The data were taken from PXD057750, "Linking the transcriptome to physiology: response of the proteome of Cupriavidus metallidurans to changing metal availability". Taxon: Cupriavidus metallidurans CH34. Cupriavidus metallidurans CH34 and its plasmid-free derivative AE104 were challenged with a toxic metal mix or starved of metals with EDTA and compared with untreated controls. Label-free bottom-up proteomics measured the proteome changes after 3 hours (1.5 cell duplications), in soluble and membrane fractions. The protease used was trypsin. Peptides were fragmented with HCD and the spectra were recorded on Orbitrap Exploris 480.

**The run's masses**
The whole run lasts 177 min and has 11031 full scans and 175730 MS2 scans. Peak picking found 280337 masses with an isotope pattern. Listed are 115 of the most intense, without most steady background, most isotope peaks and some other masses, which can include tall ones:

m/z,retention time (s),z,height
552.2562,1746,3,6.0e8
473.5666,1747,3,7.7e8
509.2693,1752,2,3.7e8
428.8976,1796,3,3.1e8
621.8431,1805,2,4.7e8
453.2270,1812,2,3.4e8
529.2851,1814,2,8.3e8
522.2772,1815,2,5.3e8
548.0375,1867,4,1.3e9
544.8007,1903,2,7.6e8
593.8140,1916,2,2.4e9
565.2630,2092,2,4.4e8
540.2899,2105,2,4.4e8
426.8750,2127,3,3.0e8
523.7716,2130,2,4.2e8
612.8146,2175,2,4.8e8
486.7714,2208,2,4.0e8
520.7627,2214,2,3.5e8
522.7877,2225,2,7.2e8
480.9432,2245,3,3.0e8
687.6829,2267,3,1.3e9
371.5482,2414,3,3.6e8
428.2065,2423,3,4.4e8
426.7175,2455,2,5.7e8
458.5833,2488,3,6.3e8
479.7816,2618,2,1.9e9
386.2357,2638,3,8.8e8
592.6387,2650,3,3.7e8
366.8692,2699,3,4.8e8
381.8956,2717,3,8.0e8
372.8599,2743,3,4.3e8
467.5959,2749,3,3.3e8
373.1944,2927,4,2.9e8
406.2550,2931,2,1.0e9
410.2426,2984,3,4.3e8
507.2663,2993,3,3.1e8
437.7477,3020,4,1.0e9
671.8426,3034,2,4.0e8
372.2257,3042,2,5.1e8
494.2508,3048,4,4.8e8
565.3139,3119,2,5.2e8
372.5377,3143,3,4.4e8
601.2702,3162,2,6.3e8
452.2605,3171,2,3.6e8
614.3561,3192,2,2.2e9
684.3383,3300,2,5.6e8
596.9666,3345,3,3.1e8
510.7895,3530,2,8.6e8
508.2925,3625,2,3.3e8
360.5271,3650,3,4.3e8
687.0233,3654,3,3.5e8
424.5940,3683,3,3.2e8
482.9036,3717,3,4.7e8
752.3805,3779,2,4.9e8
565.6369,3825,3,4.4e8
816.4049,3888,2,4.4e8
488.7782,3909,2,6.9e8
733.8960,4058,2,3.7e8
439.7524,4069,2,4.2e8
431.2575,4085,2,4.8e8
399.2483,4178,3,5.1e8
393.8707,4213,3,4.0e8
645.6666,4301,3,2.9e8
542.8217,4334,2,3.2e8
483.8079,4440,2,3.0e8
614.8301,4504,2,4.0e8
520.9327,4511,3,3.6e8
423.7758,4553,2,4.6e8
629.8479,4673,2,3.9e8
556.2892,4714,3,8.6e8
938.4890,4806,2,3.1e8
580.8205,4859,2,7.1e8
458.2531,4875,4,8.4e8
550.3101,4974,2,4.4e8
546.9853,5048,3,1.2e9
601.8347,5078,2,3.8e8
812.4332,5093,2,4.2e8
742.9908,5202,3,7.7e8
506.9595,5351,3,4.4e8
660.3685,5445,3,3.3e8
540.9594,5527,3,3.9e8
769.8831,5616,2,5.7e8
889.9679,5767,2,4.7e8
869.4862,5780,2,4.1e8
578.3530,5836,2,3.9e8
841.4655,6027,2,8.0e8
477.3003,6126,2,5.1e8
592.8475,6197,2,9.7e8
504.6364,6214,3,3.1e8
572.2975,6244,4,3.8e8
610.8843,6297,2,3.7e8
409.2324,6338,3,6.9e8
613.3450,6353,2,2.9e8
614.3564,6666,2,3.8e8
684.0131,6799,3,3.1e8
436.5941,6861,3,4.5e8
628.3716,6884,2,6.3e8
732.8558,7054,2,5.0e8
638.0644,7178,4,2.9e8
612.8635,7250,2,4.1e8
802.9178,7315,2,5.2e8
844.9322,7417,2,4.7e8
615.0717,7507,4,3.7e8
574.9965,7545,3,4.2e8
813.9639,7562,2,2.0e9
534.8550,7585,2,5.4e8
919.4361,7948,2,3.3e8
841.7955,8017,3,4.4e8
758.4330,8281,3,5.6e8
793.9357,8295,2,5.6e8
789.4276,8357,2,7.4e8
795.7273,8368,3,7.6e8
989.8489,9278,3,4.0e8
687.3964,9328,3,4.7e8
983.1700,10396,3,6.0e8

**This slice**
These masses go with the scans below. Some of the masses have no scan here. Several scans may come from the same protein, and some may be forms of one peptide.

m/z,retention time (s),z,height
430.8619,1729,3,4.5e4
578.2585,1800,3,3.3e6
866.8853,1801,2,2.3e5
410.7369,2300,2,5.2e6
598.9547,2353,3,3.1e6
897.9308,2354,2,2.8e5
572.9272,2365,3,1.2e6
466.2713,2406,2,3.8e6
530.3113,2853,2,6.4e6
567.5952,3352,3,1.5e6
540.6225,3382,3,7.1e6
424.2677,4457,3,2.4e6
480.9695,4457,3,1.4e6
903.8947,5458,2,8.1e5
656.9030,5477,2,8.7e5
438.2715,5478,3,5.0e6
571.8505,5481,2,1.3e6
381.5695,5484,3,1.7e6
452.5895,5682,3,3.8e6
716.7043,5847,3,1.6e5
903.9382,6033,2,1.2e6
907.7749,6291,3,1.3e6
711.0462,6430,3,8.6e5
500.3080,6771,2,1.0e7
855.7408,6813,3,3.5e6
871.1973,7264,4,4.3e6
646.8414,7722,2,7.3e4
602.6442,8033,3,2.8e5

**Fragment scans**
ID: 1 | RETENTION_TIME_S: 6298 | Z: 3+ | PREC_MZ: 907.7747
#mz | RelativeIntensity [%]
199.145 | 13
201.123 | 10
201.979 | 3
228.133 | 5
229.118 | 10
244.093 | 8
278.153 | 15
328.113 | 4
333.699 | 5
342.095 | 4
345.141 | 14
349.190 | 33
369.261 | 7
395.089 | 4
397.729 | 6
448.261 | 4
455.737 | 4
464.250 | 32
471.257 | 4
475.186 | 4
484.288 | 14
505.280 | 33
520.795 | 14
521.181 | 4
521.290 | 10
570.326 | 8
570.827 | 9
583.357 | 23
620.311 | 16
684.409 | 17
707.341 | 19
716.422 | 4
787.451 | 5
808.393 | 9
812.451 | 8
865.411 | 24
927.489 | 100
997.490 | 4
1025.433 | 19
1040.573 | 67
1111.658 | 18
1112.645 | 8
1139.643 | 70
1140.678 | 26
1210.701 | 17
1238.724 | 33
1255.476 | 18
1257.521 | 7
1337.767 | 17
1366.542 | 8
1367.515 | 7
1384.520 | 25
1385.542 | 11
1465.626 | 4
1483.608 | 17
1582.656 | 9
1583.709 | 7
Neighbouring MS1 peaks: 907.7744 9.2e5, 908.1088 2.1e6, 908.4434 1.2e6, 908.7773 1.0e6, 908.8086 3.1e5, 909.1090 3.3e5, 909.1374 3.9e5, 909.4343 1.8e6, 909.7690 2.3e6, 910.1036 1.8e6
Best match: RLVDVTQDLVVVEDDC[Carbamidomethyl]GTSN[Deamidated]GVAMK (0.99)
Assignments: 927.49: b8, 1139.64: b10, 1040.57: b9, 1238.72: b11, 505.28: y5, 349.19: y3, 464.25: b8++, 1384.52: y13, 865.41: y9, 583.36: b5, 707.34: y7, 1025.43: y10, 1255.48: y12, 1483.61: y14, 684.41: b6, 1337.77: b12, 620.31: y6, 278.15: y2, 345.14: TQD internal, 484.29: b4, 520.80: b9++, 199.15: VV internal, 201.12: VT internal, 229.12: DL internal, 570.83: b10++ iso1, 808.39: y8, 1582.66: y15, 812.45: b7, 244.09: QD internal, 1366.54: y13-H2O, 570.33: b10++, 369.26: b3, 1367.52: y13-NH3, 397.73: b7-H2O++, 228.13: GVA internal, 333.70: b6-H2O++, 455.74: b8-NH3++, 448.26: y4

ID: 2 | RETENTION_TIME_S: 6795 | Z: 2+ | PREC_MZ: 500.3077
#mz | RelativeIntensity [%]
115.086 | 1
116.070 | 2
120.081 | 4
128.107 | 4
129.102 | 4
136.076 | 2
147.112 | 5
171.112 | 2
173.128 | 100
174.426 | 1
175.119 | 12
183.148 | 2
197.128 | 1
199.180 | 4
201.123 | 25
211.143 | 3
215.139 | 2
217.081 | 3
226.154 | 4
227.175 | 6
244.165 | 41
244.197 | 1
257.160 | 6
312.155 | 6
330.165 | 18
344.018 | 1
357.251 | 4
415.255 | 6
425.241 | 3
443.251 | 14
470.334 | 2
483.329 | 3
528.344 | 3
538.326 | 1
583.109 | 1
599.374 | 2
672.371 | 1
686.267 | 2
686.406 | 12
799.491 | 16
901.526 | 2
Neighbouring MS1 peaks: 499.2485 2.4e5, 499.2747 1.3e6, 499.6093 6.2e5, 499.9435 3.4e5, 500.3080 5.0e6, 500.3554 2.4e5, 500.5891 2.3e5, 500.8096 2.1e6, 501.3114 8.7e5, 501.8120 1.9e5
Best match: SILSEILPK (0.99)
Assignments: 173.13: a2, 244.17: y2, 201.12: b2, 330.17: LSE internal, 799.49: y7, 443.25: ILSE internal, 686.41: y6, 312.16: LSE-H2O internal, 227.18: IL internal, 147.11: y1, 357.25: y3, 199.18: IL-CO internal, 226.15: y2-H2O, 129.10: y1-H2O, 217.08: SE internal, 211.14: LP internal, 470.33: y4, 599.37: y5, 183.15: LP-CO internal

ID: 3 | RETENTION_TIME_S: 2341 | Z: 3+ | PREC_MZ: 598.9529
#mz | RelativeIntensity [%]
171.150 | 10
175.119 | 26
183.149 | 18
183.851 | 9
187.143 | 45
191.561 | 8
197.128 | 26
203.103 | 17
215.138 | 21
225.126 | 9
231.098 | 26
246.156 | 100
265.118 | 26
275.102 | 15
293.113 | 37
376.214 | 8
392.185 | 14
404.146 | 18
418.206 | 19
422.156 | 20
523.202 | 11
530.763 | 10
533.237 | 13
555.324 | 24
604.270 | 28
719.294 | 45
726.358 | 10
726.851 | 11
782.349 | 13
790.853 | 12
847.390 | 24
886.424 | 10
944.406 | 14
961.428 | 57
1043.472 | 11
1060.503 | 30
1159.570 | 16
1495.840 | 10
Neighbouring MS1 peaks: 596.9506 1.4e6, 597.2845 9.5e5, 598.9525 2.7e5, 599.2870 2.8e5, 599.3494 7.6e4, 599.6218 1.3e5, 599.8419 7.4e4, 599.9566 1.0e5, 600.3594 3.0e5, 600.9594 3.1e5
Best match: ITEYEVVNKDADGDAR (0.99)
Assignments: 246.16: y2, 961.43: y9, 719.29: y7, 187.14: a2, 293.11: EY internal, 1060.50: y10, 604.27: y6, 197.13: b2-H2O, 231.10: TE internal, 265.12: EY-CO internal, 175.12: y1, 847.39: y8, 215.14: b2, 422.16: EYE internal, 418.21: y4, 404.15: EYE-H2O internal, 203.10: TE-CO internal, 1159.57: y11, 275.10: EY-H2O internal, 944.41: y9-NH3, 533.24: y5, 782.35: y14-NH3++, 790.85: y14++, 1043.47: y10-NH3, 523.20: TEYE internal, 530.76: y10++

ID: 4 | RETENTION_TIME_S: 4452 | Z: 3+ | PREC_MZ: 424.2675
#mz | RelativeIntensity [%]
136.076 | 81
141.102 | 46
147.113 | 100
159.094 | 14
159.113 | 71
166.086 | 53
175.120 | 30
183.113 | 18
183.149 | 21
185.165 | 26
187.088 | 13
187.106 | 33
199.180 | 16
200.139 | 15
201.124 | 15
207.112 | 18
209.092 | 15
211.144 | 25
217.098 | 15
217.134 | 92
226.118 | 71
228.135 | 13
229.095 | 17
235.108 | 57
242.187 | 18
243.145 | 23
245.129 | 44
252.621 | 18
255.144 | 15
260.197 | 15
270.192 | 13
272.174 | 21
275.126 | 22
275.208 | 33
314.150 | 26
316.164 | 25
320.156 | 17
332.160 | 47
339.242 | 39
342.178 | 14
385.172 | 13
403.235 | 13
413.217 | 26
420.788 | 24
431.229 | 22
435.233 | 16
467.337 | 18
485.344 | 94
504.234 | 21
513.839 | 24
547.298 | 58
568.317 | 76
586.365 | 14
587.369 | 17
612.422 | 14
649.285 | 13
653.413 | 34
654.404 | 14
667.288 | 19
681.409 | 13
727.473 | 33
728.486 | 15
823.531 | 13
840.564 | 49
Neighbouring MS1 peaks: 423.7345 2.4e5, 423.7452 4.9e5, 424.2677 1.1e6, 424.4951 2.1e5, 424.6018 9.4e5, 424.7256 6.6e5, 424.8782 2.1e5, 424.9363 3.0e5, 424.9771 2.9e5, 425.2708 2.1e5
Best match: PFSVLNKPLKK (0.99)
Assignments: 147.11: y1, 485.34: y4, 217.13: a2, 840.56: y7, 332.16: b3, 245.13: b2, 727.47: y6, 275.21: y2, 413.22: b4-H2O, 314.15: b3-H2O, 513.84: y9++, 420.79: y7++, 431.23: b4, 467.34: y4-H2O, 587.37: y10++, 823.53: y7-NH3, 403.24: a4

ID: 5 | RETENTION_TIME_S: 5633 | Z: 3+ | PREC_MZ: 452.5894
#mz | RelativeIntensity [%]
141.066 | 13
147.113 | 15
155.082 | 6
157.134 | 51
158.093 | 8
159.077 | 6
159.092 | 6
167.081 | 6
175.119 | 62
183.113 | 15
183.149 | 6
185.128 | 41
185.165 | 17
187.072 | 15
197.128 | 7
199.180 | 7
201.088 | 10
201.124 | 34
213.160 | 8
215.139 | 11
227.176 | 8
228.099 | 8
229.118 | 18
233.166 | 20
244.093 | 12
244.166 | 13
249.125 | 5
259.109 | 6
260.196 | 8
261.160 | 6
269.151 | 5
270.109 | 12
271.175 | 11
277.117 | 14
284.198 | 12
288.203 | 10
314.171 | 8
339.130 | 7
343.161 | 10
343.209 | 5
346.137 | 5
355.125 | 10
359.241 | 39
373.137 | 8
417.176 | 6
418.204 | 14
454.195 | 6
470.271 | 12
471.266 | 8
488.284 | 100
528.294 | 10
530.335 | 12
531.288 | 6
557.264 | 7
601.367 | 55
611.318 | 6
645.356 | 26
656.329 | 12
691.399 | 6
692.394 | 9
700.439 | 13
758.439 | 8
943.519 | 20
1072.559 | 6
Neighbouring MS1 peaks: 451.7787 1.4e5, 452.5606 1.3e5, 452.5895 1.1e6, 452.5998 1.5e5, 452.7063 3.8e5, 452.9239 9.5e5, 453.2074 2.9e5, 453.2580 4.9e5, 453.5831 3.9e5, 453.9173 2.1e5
Best match: ALVEGGEVIEALR (0.99)
Assignments: 488.28: y4, 175.12: y1, 601.37: y5, 157.13: a2, 185.13: b2, 359.24: y3, 201.12: VE-CO internal, 943.52: y9, 229.12: VE internal, 185.17: LV-CO internal, 187.07: EG internal, 700.44: y6, 656.33: b7, 470.27: y4-H2O, 284.20: b3, 244.09: EGG internal, 271.18: y2-NH3, 288.20: y2, 201.09: EA internal, 343.16: VEGG internal, 158.09: y1-NH3, 373.14: EGGE internal, 213.16: LV internal, 314.17: IEA internal, 1072.56: y10, 159.08: EG-CO internal

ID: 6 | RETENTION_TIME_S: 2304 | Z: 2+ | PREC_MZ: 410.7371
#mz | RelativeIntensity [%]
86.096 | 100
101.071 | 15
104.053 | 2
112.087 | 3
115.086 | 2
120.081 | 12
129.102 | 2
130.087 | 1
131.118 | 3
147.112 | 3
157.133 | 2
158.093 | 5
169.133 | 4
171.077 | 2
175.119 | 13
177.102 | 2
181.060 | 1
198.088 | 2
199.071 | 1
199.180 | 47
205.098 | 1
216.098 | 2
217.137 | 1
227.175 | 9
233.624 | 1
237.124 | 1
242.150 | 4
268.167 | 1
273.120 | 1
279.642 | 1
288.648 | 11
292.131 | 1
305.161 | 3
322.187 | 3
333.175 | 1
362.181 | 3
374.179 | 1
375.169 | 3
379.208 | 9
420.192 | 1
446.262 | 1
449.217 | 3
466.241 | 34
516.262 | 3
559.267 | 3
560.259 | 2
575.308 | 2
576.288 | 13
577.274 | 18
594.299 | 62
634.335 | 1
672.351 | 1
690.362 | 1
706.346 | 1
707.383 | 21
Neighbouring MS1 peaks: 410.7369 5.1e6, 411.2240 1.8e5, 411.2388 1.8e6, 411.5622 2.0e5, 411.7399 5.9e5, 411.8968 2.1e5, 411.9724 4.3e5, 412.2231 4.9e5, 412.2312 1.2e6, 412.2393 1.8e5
Best match: LLQSGFR (0.99)
Assignments: 86.10: immonium L/I, 594.30: y5, 199.18: a2, 466.24: y4, 707.38: y6, 577.27: y5-NH3, 101.07: immonium Q, 576.29: y5-H2O, 175.12: y1, 120.08: immonium F, 288.65: y5-H2O++, 379.21: y3, 227.18: b2, 158.09: y1-NH3, 242.15: LQ internal, 305.16: y2-NH3, 322.19: y2, 449.22: y4-NH3, 362.18: y3-NH3, 112.09: immonium R-NH3, 177.10: GF-CO internal, 198.09: QS-H2O internal, 216.10: QS internal, 292.13: SGF internal, 690.36: y6-NH3, 273.12: QSG internal, 205.10: GF internal, 233.62: y4++

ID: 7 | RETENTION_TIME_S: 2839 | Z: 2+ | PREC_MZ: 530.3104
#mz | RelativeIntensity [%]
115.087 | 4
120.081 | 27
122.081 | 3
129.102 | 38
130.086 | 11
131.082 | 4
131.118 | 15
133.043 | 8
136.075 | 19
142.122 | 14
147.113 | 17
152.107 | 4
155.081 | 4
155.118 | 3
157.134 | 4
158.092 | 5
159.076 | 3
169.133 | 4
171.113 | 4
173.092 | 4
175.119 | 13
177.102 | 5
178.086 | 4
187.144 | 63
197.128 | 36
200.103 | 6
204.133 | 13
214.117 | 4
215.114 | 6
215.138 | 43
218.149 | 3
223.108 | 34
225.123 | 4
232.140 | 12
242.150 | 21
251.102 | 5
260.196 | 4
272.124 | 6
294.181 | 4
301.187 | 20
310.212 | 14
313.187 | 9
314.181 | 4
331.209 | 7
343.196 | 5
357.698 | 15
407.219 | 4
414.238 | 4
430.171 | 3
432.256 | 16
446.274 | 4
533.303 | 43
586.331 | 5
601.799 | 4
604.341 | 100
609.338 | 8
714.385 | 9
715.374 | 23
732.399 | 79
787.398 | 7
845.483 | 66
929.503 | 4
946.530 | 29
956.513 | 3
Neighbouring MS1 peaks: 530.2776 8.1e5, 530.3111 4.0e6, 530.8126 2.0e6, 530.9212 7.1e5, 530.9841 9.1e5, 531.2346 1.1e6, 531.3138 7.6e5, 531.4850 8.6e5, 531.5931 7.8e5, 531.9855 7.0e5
Best match: ITLQATTVGR (0.99)
Assignments: 604.34: y6, 732.40: y7, 845.48: y8, 187.14: a2, 215.14: b2, 533.30: y5, 197.13: b2-H2O, 946.53: y9, 715.37: y7-NH3, 242.15: LQ internal, 432.26: y4, 357.70: y7-H2O++, 310.21: b3-H2O, 175.12: y1, 232.14: y2, 313.19: LQA internal, 714.39: y7-H2O, 331.21: y3, 200.10: QA internal, 215.11: y2-NH3, 343.20: TLQ internal, 158.09: y1-NH3, 586.33: y6-H2O, 414.24: y8-H2O++, 929.50: y9-NH3, 173.09: AT internal, 314.18: y3-NH3, 155.08: AT-H2O internal

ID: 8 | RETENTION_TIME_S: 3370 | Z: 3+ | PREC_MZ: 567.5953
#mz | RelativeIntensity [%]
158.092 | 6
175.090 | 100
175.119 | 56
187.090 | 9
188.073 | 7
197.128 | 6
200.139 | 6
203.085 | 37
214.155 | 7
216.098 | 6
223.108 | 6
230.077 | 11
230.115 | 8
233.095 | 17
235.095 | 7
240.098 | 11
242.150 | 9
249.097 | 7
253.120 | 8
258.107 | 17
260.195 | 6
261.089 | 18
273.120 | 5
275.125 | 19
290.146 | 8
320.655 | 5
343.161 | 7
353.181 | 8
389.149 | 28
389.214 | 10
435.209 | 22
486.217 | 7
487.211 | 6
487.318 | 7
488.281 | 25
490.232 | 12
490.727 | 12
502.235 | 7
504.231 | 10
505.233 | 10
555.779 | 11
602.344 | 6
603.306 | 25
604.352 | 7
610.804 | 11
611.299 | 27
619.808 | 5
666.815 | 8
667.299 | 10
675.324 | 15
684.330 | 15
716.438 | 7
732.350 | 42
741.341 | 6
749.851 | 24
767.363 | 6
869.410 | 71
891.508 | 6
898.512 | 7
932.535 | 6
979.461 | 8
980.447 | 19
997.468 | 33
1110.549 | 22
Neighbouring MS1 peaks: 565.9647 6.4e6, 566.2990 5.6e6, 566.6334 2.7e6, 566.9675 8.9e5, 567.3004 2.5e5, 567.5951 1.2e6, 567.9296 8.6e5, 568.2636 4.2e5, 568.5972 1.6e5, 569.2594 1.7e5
Best match: AMMEQLQHEDVVDR (0.99)
Assignments: 175.09: a2, 869.41: y7, 175.12: y1, 732.35: y6, 203.09: b2, 997.47: y8, 389.15: MEQ internal, 611.30: y10-NH3++, 603.31: y5, 488.28: y4, 749.85: y12++, 435.21: y7++, 1110.55: y9, 980.45: y8-NH3, 261.09: ME internal, 233.10: ME-CO internal, 258.11: EQ internal, 675.32: y11-H2O++, 684.33: y11++, 490.23: y8-H2O++, 490.73: y8-NH3++, 610.80: y10-H2O++, 240.10: EQ-H2O internal, 555.78: y9++, 389.21: y3, 242.15: QL internal, 979.46: y8-H2O, 290.15: y2, 230.12: EQ-CO internal, 502.24: MEQL internal, 214.16: QL-CO internal, 158.09: y1-NH3, 741.34: y12-NH3++, 273.12: y2-NH3, 619.81: y10++

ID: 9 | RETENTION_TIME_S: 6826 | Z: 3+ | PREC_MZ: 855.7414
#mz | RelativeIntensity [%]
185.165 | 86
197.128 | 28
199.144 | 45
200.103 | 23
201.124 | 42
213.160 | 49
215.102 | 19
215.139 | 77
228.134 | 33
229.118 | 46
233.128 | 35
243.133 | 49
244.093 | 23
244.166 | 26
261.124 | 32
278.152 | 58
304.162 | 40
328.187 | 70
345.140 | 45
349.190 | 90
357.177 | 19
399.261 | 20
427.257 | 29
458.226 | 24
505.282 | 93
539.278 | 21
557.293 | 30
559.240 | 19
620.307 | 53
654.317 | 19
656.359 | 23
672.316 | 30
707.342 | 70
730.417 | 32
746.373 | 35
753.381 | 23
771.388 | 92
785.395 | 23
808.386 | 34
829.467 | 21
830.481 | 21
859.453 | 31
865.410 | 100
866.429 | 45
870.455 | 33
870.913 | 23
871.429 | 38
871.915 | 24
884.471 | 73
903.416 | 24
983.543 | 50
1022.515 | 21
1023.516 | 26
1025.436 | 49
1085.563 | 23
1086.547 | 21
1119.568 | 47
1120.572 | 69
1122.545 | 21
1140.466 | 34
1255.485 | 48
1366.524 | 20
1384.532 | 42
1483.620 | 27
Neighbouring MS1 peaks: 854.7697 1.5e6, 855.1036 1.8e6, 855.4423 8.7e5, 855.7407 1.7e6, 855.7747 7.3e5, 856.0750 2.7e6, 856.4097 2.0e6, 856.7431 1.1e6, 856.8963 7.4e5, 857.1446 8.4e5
Compared with scan 1, this peptide measures about 156.10 Da lighter. Recurring here: that scan's y6, y7, y8, y9, y10, y12, y13 and y14. Moved by the same mass: that scan's b3 to 213.16 (b2 here), b4 to 328.19 (b3 here), b5 to 427.26 (b4 here), b7 to 656.36 (b6 here), b8 to 771.39 (b7 here).
Best match: LVDVTQDLVVVEDDC[Carbamidomethyl]GTSN[Deamidated]GVAMK (0.99)
Assignments: 865.41: y9, 505.28: y5, 771.39: b7, 349.19: y3, 185.17: a2, 884.47: b8, 328.19: b3, 707.34: y7, 278.15: y2, 620.31: y6, 983.54: b9, 213.16: b2, 1025.44: y10, 1255.49: y12, 229.12: DL internal, 199.14: VV internal, 345.14: TQD internal, 1384.53: y13, 201.12: VT internal, 1140.47: y11, 808.39: y8, 228.13: GVA internal, 261.12: y2-NH3, 427.26: b4, 1483.62: y14, 458.23: TQDL internal, 656.36: b6, 753.38: b7-H2O, 244.09: QD internal, 399.26: a4, 1366.52: y13-H2O, 357.18: QDL internal, 215.10: VD internal

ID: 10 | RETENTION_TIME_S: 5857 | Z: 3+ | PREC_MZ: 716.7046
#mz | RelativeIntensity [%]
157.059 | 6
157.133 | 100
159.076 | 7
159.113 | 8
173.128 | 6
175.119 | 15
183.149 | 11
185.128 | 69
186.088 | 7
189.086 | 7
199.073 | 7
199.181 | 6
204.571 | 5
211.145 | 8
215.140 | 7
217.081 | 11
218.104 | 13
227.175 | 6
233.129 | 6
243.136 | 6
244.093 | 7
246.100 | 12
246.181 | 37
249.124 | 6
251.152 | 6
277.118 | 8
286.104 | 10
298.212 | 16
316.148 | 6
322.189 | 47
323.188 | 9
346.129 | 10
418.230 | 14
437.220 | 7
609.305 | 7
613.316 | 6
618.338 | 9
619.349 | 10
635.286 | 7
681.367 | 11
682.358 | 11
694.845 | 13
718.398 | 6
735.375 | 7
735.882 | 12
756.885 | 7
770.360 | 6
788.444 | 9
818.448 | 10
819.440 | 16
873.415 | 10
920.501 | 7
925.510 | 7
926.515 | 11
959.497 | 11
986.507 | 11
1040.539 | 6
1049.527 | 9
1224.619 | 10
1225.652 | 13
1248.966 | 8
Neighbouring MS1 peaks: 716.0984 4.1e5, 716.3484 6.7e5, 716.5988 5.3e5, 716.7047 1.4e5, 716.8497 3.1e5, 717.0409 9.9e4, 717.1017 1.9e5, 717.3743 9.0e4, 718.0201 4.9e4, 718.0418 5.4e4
Best match: GLM[Oxidation]AKPDGSIIETPITAN[Deamidated]FR (0.90)
Assignments: 322.19: y2, 819.44: y7, 175.12: y1, 986.51: b10, 873.42: b9, 1049.53: y9, 609.31: y5, 437.22: y3, 920.50: y8

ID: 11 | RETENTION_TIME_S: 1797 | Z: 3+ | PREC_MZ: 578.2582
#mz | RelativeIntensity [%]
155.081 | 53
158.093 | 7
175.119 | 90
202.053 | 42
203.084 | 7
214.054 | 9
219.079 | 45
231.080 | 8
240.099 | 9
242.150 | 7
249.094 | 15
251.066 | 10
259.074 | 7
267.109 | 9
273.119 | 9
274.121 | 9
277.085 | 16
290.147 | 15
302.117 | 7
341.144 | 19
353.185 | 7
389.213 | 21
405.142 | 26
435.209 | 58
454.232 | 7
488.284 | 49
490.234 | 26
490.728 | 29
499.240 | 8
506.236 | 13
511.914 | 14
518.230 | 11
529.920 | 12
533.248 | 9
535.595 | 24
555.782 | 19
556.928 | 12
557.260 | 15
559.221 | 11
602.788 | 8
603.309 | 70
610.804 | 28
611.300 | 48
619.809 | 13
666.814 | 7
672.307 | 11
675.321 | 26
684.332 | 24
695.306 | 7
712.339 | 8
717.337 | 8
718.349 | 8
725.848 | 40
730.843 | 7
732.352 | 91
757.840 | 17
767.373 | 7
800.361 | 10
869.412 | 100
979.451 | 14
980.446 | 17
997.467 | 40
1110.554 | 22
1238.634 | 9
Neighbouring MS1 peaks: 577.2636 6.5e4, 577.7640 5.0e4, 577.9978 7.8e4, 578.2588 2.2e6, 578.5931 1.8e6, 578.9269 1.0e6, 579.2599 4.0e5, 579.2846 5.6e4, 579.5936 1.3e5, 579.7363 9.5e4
Compared with scan 8, the neutral mass is about 31.99 Da heavier. Recurring here: that scan's y6, y7, y7++, y8, y9, y9++, y10++ and y11++.
Best match: AM[Oxidation]M[Oxidation]EQLQHEDVVDR (0.99)
Assignments: 869.41: y7, 732.35: y6, 175.12: y1, 603.31: y5, 435.21: y7++, 155.08: b2-CH4SO, 488.28: y4, 611.30: y10-NH3++, 219.08: b2, 725.85: y12-CH4SO++, 997.47: y8, 490.73: y8-NH3++, 610.80: y10-H2O++, 675.32: y11-H2O++, 490.23: y8-H2O++, 405.14: M[Oxidation]EQ internal, 684.33: y11++, 1110.55: y9, 389.21: y3, 555.78: y9++, 757.84: y12++, 980.45: y8-NH3, 277.09: M[Oxidation]E internal, 290.15: y2, 557.26: prec-CH4SO+++ iso1, 979.45: y8-H2O, 619.81: y10++, 556.93: prec-CH4SO+++, 559.22: b5-CH4SO, 672.31: b6-CH4SO, 518.23: M[Oxidation]EQL internal, 800.36: b7-CH4SO, 267.11: HE internal, 273.12: y2-NH3, 499.24: y8++, 158.09: y1-NH3, 302.12: b3-CH4SO, 242.15: QL internal, 259.07: M[Oxidation]E-H2O internal

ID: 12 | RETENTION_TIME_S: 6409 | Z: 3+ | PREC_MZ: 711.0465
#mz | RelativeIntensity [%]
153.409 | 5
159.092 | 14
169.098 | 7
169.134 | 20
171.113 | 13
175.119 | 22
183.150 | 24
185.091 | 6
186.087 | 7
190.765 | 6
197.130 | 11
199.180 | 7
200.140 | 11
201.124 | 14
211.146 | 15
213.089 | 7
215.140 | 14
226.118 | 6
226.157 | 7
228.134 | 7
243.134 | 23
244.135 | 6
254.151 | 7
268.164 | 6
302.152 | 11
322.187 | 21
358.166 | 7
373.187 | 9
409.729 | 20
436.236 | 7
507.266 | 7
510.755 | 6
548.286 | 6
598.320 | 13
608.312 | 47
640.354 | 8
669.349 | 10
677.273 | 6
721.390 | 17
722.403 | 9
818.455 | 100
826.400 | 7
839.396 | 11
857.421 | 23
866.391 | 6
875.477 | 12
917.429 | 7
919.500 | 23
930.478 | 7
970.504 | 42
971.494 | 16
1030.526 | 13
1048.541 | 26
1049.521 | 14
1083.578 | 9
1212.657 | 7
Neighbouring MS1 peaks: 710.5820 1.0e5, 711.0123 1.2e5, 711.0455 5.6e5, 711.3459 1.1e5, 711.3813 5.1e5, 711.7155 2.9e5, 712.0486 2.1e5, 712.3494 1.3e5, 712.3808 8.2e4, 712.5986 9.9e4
Best match: GLMAKPDGSIIETPITANFR (0.99)
Assignments: 818.46: y7, 608.31: y5, 970.50: b10, 1048.54: y9, 183.15: PI-CO internal, 857.42: b9, 919.50: y8, 243.13: IE internal, 175.12: y1, 322.19: y2, 409.73: y7++, 721.39: y6, 211.15: PI internal, 215.14: IT internal, 201.12: SI internal, 171.11: b2, 1030.53: y9-H2O, 200.14: AK internal, 302.15: b3, 197.13: IT-H2O internal, 839.40: b9-H2O, 1083.58: b11, 373.19: b4, 186.09: AN internal, 226.16: KP internal, 507.27: y4, 213.09: PD internal, 436.24: y3, 185.09: PD-CO internal

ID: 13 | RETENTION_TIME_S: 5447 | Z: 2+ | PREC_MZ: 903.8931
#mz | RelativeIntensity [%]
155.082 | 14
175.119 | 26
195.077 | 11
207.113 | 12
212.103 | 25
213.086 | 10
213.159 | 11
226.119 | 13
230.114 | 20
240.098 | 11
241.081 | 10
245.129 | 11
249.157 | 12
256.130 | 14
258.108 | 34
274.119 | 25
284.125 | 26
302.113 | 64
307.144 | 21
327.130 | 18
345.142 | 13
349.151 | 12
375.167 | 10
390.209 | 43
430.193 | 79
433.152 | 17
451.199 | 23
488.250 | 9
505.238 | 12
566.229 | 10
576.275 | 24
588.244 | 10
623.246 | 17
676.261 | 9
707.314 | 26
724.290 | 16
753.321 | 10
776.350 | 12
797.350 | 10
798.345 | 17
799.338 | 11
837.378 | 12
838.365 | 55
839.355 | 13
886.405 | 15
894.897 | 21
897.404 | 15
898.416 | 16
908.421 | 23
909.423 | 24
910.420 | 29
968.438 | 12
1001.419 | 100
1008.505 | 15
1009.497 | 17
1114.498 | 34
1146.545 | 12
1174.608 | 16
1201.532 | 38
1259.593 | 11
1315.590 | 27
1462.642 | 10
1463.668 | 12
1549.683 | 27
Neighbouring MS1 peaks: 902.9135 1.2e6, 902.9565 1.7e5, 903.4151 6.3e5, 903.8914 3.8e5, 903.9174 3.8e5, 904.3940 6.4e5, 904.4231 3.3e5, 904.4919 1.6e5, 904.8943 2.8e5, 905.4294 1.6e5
Best match: QESFNSIYMMADSGAR (0.99)
Assignments: 1001.42: y9, 838.37: y8, 390.21: y4, 1201.53: y11, 1114.50: y10, 258.11: b2, 1549.68: y14, 1315.59: y12, 175.12: y1, 707.31: y7, 576.28: y6, 894.90: prec-H2O++, 230.11: a2, 327.13: b3-H2O, 345.14: b3, 505.24: y5, 349.15: SFN internal, 240.10: b2-H2O, 1462.64: y13, 241.08: b2-NH3, 588.24: b5-H2O, 676.26: b6-NH3

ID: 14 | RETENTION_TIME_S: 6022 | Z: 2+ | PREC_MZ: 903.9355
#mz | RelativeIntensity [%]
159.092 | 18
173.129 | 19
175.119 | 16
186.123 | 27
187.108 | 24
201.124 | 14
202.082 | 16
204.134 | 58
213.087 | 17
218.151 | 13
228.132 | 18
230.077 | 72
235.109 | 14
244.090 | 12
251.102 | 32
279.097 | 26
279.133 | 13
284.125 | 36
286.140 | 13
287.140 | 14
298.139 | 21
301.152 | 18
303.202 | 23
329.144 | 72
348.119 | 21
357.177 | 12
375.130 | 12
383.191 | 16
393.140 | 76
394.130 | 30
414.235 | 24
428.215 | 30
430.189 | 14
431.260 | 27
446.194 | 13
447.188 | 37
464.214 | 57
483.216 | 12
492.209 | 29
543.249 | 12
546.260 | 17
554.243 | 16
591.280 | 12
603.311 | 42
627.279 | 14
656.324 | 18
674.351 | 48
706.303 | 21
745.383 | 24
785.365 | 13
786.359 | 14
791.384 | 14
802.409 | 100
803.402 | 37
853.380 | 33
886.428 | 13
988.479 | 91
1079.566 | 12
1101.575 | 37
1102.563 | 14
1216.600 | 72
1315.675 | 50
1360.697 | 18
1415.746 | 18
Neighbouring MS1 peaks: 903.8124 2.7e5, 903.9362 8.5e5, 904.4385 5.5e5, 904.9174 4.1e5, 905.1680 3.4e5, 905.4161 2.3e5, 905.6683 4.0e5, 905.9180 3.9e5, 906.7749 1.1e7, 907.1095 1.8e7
Best match: YN[Deamidated]NVVDIWGAAGDQVGK (0.95)
Assignments: 802.41: y9, 988.48: y10, 393.14: b3, 230.08: N[Deamidated]N internal, 329.14: N[Deamidated]NV internal, 1216.60: y12, 204.13: y2, 464.21: a4, 1315.68: y13, 674.35: y7, 603.31: y6, 1101.58: y11, 251.10: a2, 428.22: N[Deamidated]NVV internal, 492.21: b4, 186.12: y2-H2O, 431.26: y4, 279.10: b2, 745.38: y8, 414.24: y4-NH3, 187.11: y2-NH3, 303.20: y3, 706.30: b6, 656.32: y7-H2O, 228.13: QV internal, 159.09: immonium W, 202.08: N[Deamidated]N-CO internal, 785.37: y9-NH3, 591.28: b5, 375.13: b3-H2O

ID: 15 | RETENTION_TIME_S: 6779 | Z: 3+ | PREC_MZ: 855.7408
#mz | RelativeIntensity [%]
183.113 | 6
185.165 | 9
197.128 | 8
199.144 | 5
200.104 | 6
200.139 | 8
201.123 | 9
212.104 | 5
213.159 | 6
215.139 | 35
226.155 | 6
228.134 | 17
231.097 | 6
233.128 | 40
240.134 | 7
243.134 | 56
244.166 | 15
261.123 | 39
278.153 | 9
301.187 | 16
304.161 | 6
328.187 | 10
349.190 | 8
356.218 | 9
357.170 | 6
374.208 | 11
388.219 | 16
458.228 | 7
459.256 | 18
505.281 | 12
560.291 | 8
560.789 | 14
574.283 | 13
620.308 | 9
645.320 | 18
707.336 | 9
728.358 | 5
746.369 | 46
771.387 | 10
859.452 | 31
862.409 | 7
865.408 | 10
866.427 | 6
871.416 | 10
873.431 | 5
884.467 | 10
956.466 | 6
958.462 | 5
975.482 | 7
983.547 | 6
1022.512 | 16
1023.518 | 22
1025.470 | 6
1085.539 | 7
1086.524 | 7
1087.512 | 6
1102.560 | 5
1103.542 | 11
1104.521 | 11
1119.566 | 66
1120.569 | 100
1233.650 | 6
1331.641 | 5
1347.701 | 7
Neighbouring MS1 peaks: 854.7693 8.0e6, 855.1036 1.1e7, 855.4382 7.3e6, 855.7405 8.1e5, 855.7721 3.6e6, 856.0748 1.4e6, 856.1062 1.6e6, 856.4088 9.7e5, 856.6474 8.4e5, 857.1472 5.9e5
Same precursor as scan 9. Shared peaks include that scan's b8, b9, y2, y3, y5, y6, y7 and y9.
Best match: LVDVTQDLVVVEDDC[Carbamidomethyl]GTSN[Deamidated]GVAMK (0.90)
Assignments: 261.12: y2-NH3, 505.28: y5, 771.39: b7, 865.41: y9, 328.19: b3, 884.47: b8, 278.15: y2, 707.34: y7, 185.17: a2, 620.31: y6, 349.19: y3, 983.55: b9, 213.16: b2

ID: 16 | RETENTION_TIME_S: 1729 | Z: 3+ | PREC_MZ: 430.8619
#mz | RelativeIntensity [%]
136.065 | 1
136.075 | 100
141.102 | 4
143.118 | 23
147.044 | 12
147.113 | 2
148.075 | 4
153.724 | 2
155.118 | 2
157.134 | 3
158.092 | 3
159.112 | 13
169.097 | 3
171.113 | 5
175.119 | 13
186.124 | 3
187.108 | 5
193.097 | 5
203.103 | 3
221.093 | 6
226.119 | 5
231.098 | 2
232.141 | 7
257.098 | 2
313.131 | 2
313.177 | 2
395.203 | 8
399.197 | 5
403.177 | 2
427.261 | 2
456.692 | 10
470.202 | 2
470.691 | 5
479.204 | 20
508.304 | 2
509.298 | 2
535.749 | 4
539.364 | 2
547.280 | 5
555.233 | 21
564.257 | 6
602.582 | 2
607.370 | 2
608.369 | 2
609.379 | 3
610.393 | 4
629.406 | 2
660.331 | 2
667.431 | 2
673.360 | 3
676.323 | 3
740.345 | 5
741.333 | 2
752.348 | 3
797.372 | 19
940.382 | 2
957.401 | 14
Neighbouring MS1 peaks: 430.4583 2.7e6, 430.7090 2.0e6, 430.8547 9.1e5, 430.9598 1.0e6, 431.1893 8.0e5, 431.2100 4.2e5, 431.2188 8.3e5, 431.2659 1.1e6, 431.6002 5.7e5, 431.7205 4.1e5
Best match: YGLC[Carbamidomethyl]GK[Carbamidomethyl]C[Carbamidomethyl]YGR (0.90)
Assignments: 136.08: immonium Y, 143.12: GL-CO internal, 555.23: y4, 479.20: y7++, 797.37: y6, 957.40: y7, 175.12: y1, 395.20: y3, 232.14: y2, 564.26: y9++, 221.09: b2, 740.35: y5, 470.69: y7-NH3++, 171.11: GL internal, 193.10: a2, 535.75: y8++, 158.09: y1-NH3, 403.18: C[Carbamidomethyl]GK[Carbamidomethyl] internal, 940.38: y7-NH3

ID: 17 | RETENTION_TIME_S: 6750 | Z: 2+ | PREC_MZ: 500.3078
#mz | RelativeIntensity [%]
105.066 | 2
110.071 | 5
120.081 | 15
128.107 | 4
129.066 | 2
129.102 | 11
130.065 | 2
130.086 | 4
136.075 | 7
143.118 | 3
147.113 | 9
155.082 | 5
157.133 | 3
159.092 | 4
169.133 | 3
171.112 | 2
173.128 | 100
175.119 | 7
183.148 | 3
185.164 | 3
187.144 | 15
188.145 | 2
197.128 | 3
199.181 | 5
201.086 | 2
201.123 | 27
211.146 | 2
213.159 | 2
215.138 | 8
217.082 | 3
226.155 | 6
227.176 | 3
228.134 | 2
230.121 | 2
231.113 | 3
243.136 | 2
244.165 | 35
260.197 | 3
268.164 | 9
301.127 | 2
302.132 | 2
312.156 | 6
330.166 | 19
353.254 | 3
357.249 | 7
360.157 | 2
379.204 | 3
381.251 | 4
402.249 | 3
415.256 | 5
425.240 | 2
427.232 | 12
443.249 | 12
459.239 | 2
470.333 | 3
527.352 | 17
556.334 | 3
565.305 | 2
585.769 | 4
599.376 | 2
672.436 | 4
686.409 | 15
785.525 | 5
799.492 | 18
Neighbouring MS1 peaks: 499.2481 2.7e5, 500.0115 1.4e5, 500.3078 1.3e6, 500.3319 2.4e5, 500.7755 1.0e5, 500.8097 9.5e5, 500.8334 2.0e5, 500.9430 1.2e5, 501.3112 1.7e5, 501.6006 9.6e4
The same precursor as scan 2. The peaks in common include that scan's b2, y1, y2, y3, y4, y5, y6 and y7.
Best match: SILSEILPK (0.99)
Assignments: 173.13: a2, 244.17: y2, 201.12: b2, 330.17: LSE internal, 799.49: y7, 686.41: y6, 443.25: ILSE internal, 129.10: y1-H2O, 147.11: y1, 215.14: EI-CO internal, 357.25: y3, 312.16: LSE-H2O internal, 226.16: y2-H2O, 199.18: IL-CO internal, 130.09: y1-NH3, 217.08: SE internal, 183.15: LP-CO internal, 227.18: IL internal, 470.33: y4, 243.14: EI internal, 211.15: LP internal, 599.38: y5

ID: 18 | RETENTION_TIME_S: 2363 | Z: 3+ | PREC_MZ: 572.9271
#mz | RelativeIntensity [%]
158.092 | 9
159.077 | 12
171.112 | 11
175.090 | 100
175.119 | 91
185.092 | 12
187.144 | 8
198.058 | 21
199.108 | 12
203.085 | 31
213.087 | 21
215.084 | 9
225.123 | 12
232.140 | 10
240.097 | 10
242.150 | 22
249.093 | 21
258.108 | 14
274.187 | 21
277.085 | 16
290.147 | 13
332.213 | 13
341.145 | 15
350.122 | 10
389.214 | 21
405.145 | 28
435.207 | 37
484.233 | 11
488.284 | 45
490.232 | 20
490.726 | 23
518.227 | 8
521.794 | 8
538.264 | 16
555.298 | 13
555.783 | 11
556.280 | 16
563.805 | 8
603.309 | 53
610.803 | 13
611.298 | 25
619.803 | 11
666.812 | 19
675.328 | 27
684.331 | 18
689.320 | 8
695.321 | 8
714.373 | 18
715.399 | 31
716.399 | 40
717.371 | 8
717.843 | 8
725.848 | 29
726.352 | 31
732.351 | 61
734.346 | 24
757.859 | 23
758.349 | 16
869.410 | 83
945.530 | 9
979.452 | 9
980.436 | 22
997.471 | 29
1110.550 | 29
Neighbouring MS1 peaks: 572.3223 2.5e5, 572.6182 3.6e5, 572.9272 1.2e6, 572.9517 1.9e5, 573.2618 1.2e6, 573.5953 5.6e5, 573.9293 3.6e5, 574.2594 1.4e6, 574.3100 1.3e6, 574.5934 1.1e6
Compared with scan 11, this peptide measures about 15.99 Da lighter. Recurring here: that scan's y6, y7, y7++, y8, y9, y9++, y10++ and y11++. Shifted by that mass: scan 11's b2 to 203.09.
Best match: AMM[Oxidation]EQLQHEDVVDR (0.98)
Assignments: 175.09: a2, 175.12: y1, 869.41: y7, 732.35: y6, 603.31: y5, 488.28: y4, 435.21: y7++, 726.35: y12-CH4SO++ iso1, 203.09: b2, 1110.55: y9, 997.47: y8, 725.85: y12-CH4SO++, 405.15: M[Oxidation]EQ internal, 675.33: y11-H2O++, 611.30: y10-NH3++, 757.86: y12++, 490.73: y8-NH3++, 242.15: QL internal, 980.44: y8-NH3, 389.21: y3, 249.09: M[Oxidation]E-CO internal, 490.23: y8-H2O++, 684.33: y11++, 277.09: M[Oxidation]E internal, 258.11: EQ internal, 290.15: y2, 610.80: y10-H2O++, 619.80: y10++, 555.78: y9++, 240.10: EQ-H2O internal, 350.12: b3, 979.45: y8-H2O, 158.09: y1-NH3, 518.23: M[Oxidation]EQL internal

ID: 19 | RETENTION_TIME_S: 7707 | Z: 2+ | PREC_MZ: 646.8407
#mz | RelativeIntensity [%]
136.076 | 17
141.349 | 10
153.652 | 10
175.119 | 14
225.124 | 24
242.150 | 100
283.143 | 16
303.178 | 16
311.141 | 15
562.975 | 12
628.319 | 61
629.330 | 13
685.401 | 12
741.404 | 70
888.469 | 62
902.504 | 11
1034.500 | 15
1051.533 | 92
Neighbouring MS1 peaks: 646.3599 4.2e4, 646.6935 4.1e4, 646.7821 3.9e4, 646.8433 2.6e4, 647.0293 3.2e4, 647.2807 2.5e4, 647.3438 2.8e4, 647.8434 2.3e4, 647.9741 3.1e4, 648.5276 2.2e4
Best match: LQYFISTHGAR (0.99)
Assignments: 242.15: b2, 1051.53: y9, 741.40: y7, 888.47: y8, 628.32: y6, 225.12: b2-NH3, 136.08: immonium Y, 303.18: y3, 283.14: YF-CO internal, 311.14: YF internal, 1034.50: y9-NH3, 175.12: y1

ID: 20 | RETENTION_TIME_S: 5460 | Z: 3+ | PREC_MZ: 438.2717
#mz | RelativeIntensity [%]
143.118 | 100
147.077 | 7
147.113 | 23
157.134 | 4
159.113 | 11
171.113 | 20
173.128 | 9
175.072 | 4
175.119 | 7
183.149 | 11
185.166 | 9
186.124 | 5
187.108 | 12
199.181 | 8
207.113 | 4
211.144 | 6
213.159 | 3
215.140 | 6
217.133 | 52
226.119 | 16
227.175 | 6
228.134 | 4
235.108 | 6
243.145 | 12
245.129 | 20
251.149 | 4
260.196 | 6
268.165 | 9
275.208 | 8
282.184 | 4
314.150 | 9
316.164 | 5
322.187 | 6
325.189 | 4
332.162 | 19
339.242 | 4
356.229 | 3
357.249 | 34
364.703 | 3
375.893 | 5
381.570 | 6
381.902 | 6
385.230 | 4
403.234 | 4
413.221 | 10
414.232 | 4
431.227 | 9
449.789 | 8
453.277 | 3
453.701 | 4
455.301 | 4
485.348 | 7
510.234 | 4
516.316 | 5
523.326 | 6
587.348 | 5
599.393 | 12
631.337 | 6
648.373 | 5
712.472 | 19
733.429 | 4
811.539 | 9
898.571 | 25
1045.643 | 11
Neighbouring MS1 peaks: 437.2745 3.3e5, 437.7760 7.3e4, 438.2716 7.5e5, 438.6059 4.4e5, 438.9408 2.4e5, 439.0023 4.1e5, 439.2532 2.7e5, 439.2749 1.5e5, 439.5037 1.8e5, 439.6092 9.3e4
Best match: GLPFSVLNKPLK (0.99)
Assignments: 143.12: a2, 217.13: PF-CO internal, 357.25: y3, 898.57: y8, 147.11: y1, 171.11: b2, 245.13: PF internal, 712.47: y6, 332.16: PFS internal, 599.39: y5, 243.15: NK internal, 187.11: SV internal, 159.11: SV-CO internal, 183.15: LP-CO internal, 1045.64: y9, 811.54: y7, 314.15: PFS-H2O internal, 268.17: b3, 431.23: PFSV internal, 185.17: VL-CO internal, 449.79: y8++, 485.35: y4, 523.33: y9++, 381.90: y10+++ iso1, 260.20: y2, 381.57: y10+++, 235.11: FS internal, 211.14: LP internal, 414.23: SVLN internal, 228.13: LN internal, 207.11: FS-CO internal, 455.30: VLNK internal, 356.23: LNK internal, 213.16: VL internal

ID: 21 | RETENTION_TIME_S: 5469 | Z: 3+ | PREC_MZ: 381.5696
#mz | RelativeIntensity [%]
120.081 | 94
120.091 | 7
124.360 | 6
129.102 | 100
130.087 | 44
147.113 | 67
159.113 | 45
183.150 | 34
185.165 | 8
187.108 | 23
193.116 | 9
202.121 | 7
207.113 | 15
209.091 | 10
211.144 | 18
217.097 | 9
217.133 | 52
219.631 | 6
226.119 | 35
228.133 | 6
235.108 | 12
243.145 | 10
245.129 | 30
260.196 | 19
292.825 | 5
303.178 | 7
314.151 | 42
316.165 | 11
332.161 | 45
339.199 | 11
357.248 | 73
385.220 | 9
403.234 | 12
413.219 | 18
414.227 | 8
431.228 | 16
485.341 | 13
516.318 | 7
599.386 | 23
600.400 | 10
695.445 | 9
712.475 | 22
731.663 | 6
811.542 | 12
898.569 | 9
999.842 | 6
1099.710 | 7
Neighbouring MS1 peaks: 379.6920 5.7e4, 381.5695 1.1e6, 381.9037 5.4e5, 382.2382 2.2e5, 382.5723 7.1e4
Relative to scan 4, this peptide measures about 128.09 Da lighter. The peaks in common include that scan's b2, b3, b4 and y1. Shifted by that mass: scan 4's y4 to 357.25 (y3 here), y6 to 599.39 (y5 here), y7 to 712.48 (y6 here).
Best match: PFSVLNKPLK (0.99)
Assignments: 129.10: y1-H2O, 120.08: immonium F, 357.25: y3, 147.11: y1, 217.13: a2, 159.11: SV-CO internal, 332.16: b3, 130.09: y1-NH3, 314.15: b3-H2O, 183.15: PL-CO internal, 245.13: b2, 599.39: y5, 187.11: SV internal, 712.48: y6, 260.20: y2, 413.22: b4-H2O, 211.14: PL internal, 431.23: b4, 207.11: FS-CO internal, 485.34: y4, 403.23: a4, 235.11: FS internal, 811.54: y7, 243.15: NK internal, 695.45: y6-NH3, 217.10: FS-H2O internal, 385.22: b7-NH3++, 898.57: y8, 228.13: LN internal

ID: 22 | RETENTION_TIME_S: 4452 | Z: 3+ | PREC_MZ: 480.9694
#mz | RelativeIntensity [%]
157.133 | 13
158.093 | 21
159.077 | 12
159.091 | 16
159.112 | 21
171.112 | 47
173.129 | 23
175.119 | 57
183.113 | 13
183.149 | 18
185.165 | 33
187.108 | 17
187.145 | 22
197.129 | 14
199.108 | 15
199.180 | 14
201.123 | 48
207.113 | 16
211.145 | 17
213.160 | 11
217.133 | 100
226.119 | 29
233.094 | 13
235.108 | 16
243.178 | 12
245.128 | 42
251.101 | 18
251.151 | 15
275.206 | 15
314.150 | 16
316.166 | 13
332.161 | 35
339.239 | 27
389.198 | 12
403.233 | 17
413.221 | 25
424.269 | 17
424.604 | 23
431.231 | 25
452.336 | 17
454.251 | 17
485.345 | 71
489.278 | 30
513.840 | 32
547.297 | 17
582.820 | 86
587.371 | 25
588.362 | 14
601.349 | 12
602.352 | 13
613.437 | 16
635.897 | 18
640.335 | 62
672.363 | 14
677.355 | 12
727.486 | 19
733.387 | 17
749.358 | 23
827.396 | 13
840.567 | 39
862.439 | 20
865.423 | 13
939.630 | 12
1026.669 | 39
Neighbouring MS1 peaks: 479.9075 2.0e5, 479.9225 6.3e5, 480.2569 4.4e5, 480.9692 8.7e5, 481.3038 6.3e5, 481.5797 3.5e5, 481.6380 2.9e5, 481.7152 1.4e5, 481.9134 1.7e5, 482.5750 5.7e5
Compared with scan 20, the neutral mass is about 128.09 Da heavier. The peaks in common include scan 20's b2. Shifted by that mass: scan 20's y1 to 275.21 (y2 here), y3 to 485.35 (y4 here), y4 to 613.44 (y5 here), y5 to 727.49 (y6 here), y6 to 840.57 (y7 here).
Best match: GLPFSVLNKPLKK (0.99)
Assignments: 485.35: y4, 171.11: b2, 1026.67: y9, 840.57: y7, 332.16: PFS internal, 513.84: y9++, 339.24: KPL internal, 587.37: y10++, 431.23: PFSV internal, 424.60: y11+++ iso1, 727.49: y6, 635.90: y11++, 424.27: y11+++, 314.15: PFS-H2O internal, 613.44: y5, 275.21: y2, 939.63: y8, 243.18: y4++

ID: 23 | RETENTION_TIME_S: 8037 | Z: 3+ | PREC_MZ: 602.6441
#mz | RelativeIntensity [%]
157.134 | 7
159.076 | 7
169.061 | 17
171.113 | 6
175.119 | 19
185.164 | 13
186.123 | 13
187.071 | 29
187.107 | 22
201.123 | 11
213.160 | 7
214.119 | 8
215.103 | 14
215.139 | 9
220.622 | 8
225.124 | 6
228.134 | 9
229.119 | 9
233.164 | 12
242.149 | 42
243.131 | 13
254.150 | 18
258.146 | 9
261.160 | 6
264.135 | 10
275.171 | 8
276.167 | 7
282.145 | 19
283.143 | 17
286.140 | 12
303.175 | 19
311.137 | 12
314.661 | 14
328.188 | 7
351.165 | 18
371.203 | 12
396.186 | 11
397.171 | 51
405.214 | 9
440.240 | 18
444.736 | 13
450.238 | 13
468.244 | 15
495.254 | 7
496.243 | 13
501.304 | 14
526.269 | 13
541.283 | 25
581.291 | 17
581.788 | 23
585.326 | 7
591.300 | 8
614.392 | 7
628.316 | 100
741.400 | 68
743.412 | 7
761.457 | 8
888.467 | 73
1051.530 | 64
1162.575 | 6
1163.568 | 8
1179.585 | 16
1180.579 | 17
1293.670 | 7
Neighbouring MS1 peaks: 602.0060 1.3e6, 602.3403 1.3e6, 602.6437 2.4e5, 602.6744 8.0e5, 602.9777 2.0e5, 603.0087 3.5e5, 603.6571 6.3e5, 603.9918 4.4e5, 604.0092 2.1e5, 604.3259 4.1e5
Relative to scan 19, the neutral mass is about 513.24 Da heavier. The peaks in common include scan 19's y1, y3, y6, y7, y8 and y9.
Best match: EGLNVLQ[Deamidated]YFISTHGAR (0.50); or EGLN[Deamidated]VLQYFISTHGAR (0.45)
Too few site-determining ions to place the modification firmly.
Assignments (top candidate): 628.32: y6, 888.47: y8, 741.40: y7, 1051.53: y9, 397.17: b4-NH3, 187.07: b2, 541.28: y5, 581.79: y10-H2O++, 175.12: y1, 303.18: y3, 282.15: b3-H2O, 440.24: y4, 169.06: b2-H2O, 1180.58: y10, 283.14: YF-CO internal, 314.66: y6++, 444.74: y8++, 186.12: NV-CO internal, 496.24: b5-NH3, 185.16: VL-CO internal, 526.27: y9++, 371.20: y7++, 311.14: YF internal, 233.16: FI-CO internal, 396.19: b4-H2O, 201.12: IS internal, 228.13: LN internal, 220.62: y4++, 214.12: NV internal, 213.16: VL internal, 159.08: a2, 495.25: b5-H2O, 171.11: GL internal, 261.16: FI internal

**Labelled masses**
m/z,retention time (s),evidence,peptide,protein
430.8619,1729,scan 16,YGLC[Carbamidomethyl]GK[Carbamidomethyl]C[Carbamidomethyl]YGR,rpoC
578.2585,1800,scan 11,AM[Oxidation]M[Oxidation]EQLQHEDVVDR,rpoC
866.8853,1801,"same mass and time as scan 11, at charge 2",AM[Oxidation]M[Oxidation]EQLQHEDVVDR,rpoC
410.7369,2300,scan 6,LLQSGFR,rpoC
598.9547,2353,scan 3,ITEYEVVNKDADGDAR,rpoC
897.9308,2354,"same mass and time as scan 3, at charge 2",ITEYEVVNKDADGDAR,rpoC
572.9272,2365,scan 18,AMM[Oxidation]EQLQHEDVVDR,rpoC
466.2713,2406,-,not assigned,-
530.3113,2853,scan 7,ITLQATTVGR,rpoC
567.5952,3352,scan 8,AMMEQLQHEDVVDR,rpoC
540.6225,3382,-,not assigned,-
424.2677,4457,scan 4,PFSVLNKPLKK,rpoC
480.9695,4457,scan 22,GLPFSVLNKPLKK,rpoC
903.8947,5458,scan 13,QESFNSIYMMADSGAR,rpoC
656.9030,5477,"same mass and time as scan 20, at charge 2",GLPFSVLNKPLK,rpoC
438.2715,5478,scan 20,GLPFSVLNKPLK,rpoC
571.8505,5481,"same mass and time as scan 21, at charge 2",PFSVLNKPLK,rpoC
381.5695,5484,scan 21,PFSVLNKPLK,rpoC
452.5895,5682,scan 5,ALVEGGEVIEALR,rpoC
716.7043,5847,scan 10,GLM[Oxidation]AKPDGSIIETPITAN[Deamidated]FR,rpoC
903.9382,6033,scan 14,YN[Deamidated]NVVDIWGAAGDQVGK,rpoC
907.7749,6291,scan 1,RLVDVTQDLVVVEDDC[Carbamidomethyl]GTSN[Deamidated]GVAMK,rpoC
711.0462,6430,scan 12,GLMAKPDGSIIETPITANFR,rpoC
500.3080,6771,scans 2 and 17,SILSEILPK,rpoC
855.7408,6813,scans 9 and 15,LVDVTQDLVVVEDDC[Carbamidomethyl]GTSN[Deamidated]GVAMK,rpoC
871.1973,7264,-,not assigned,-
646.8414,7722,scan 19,LQYFISTHGAR,rpoC
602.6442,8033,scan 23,EGLNVLQ[Deamidated]YFISTHGAR (site uncertain),rpoC

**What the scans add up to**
- Scans 1, 2, 3, 4, 5, 6, 7, 8, 9, 10, 11, 12, 13, 14, 15, 16, 17, 18, 19, 20, 21, 22 and 23: 18 peptides of DNA-directed RNA polymerase subunit beta' (rpoC, Q1LI21). These scans cover residues 553-568, 573-604, 630-636, 685-715, 722-737, 751-786, 805-842 and 898-907 of its 1413 residues.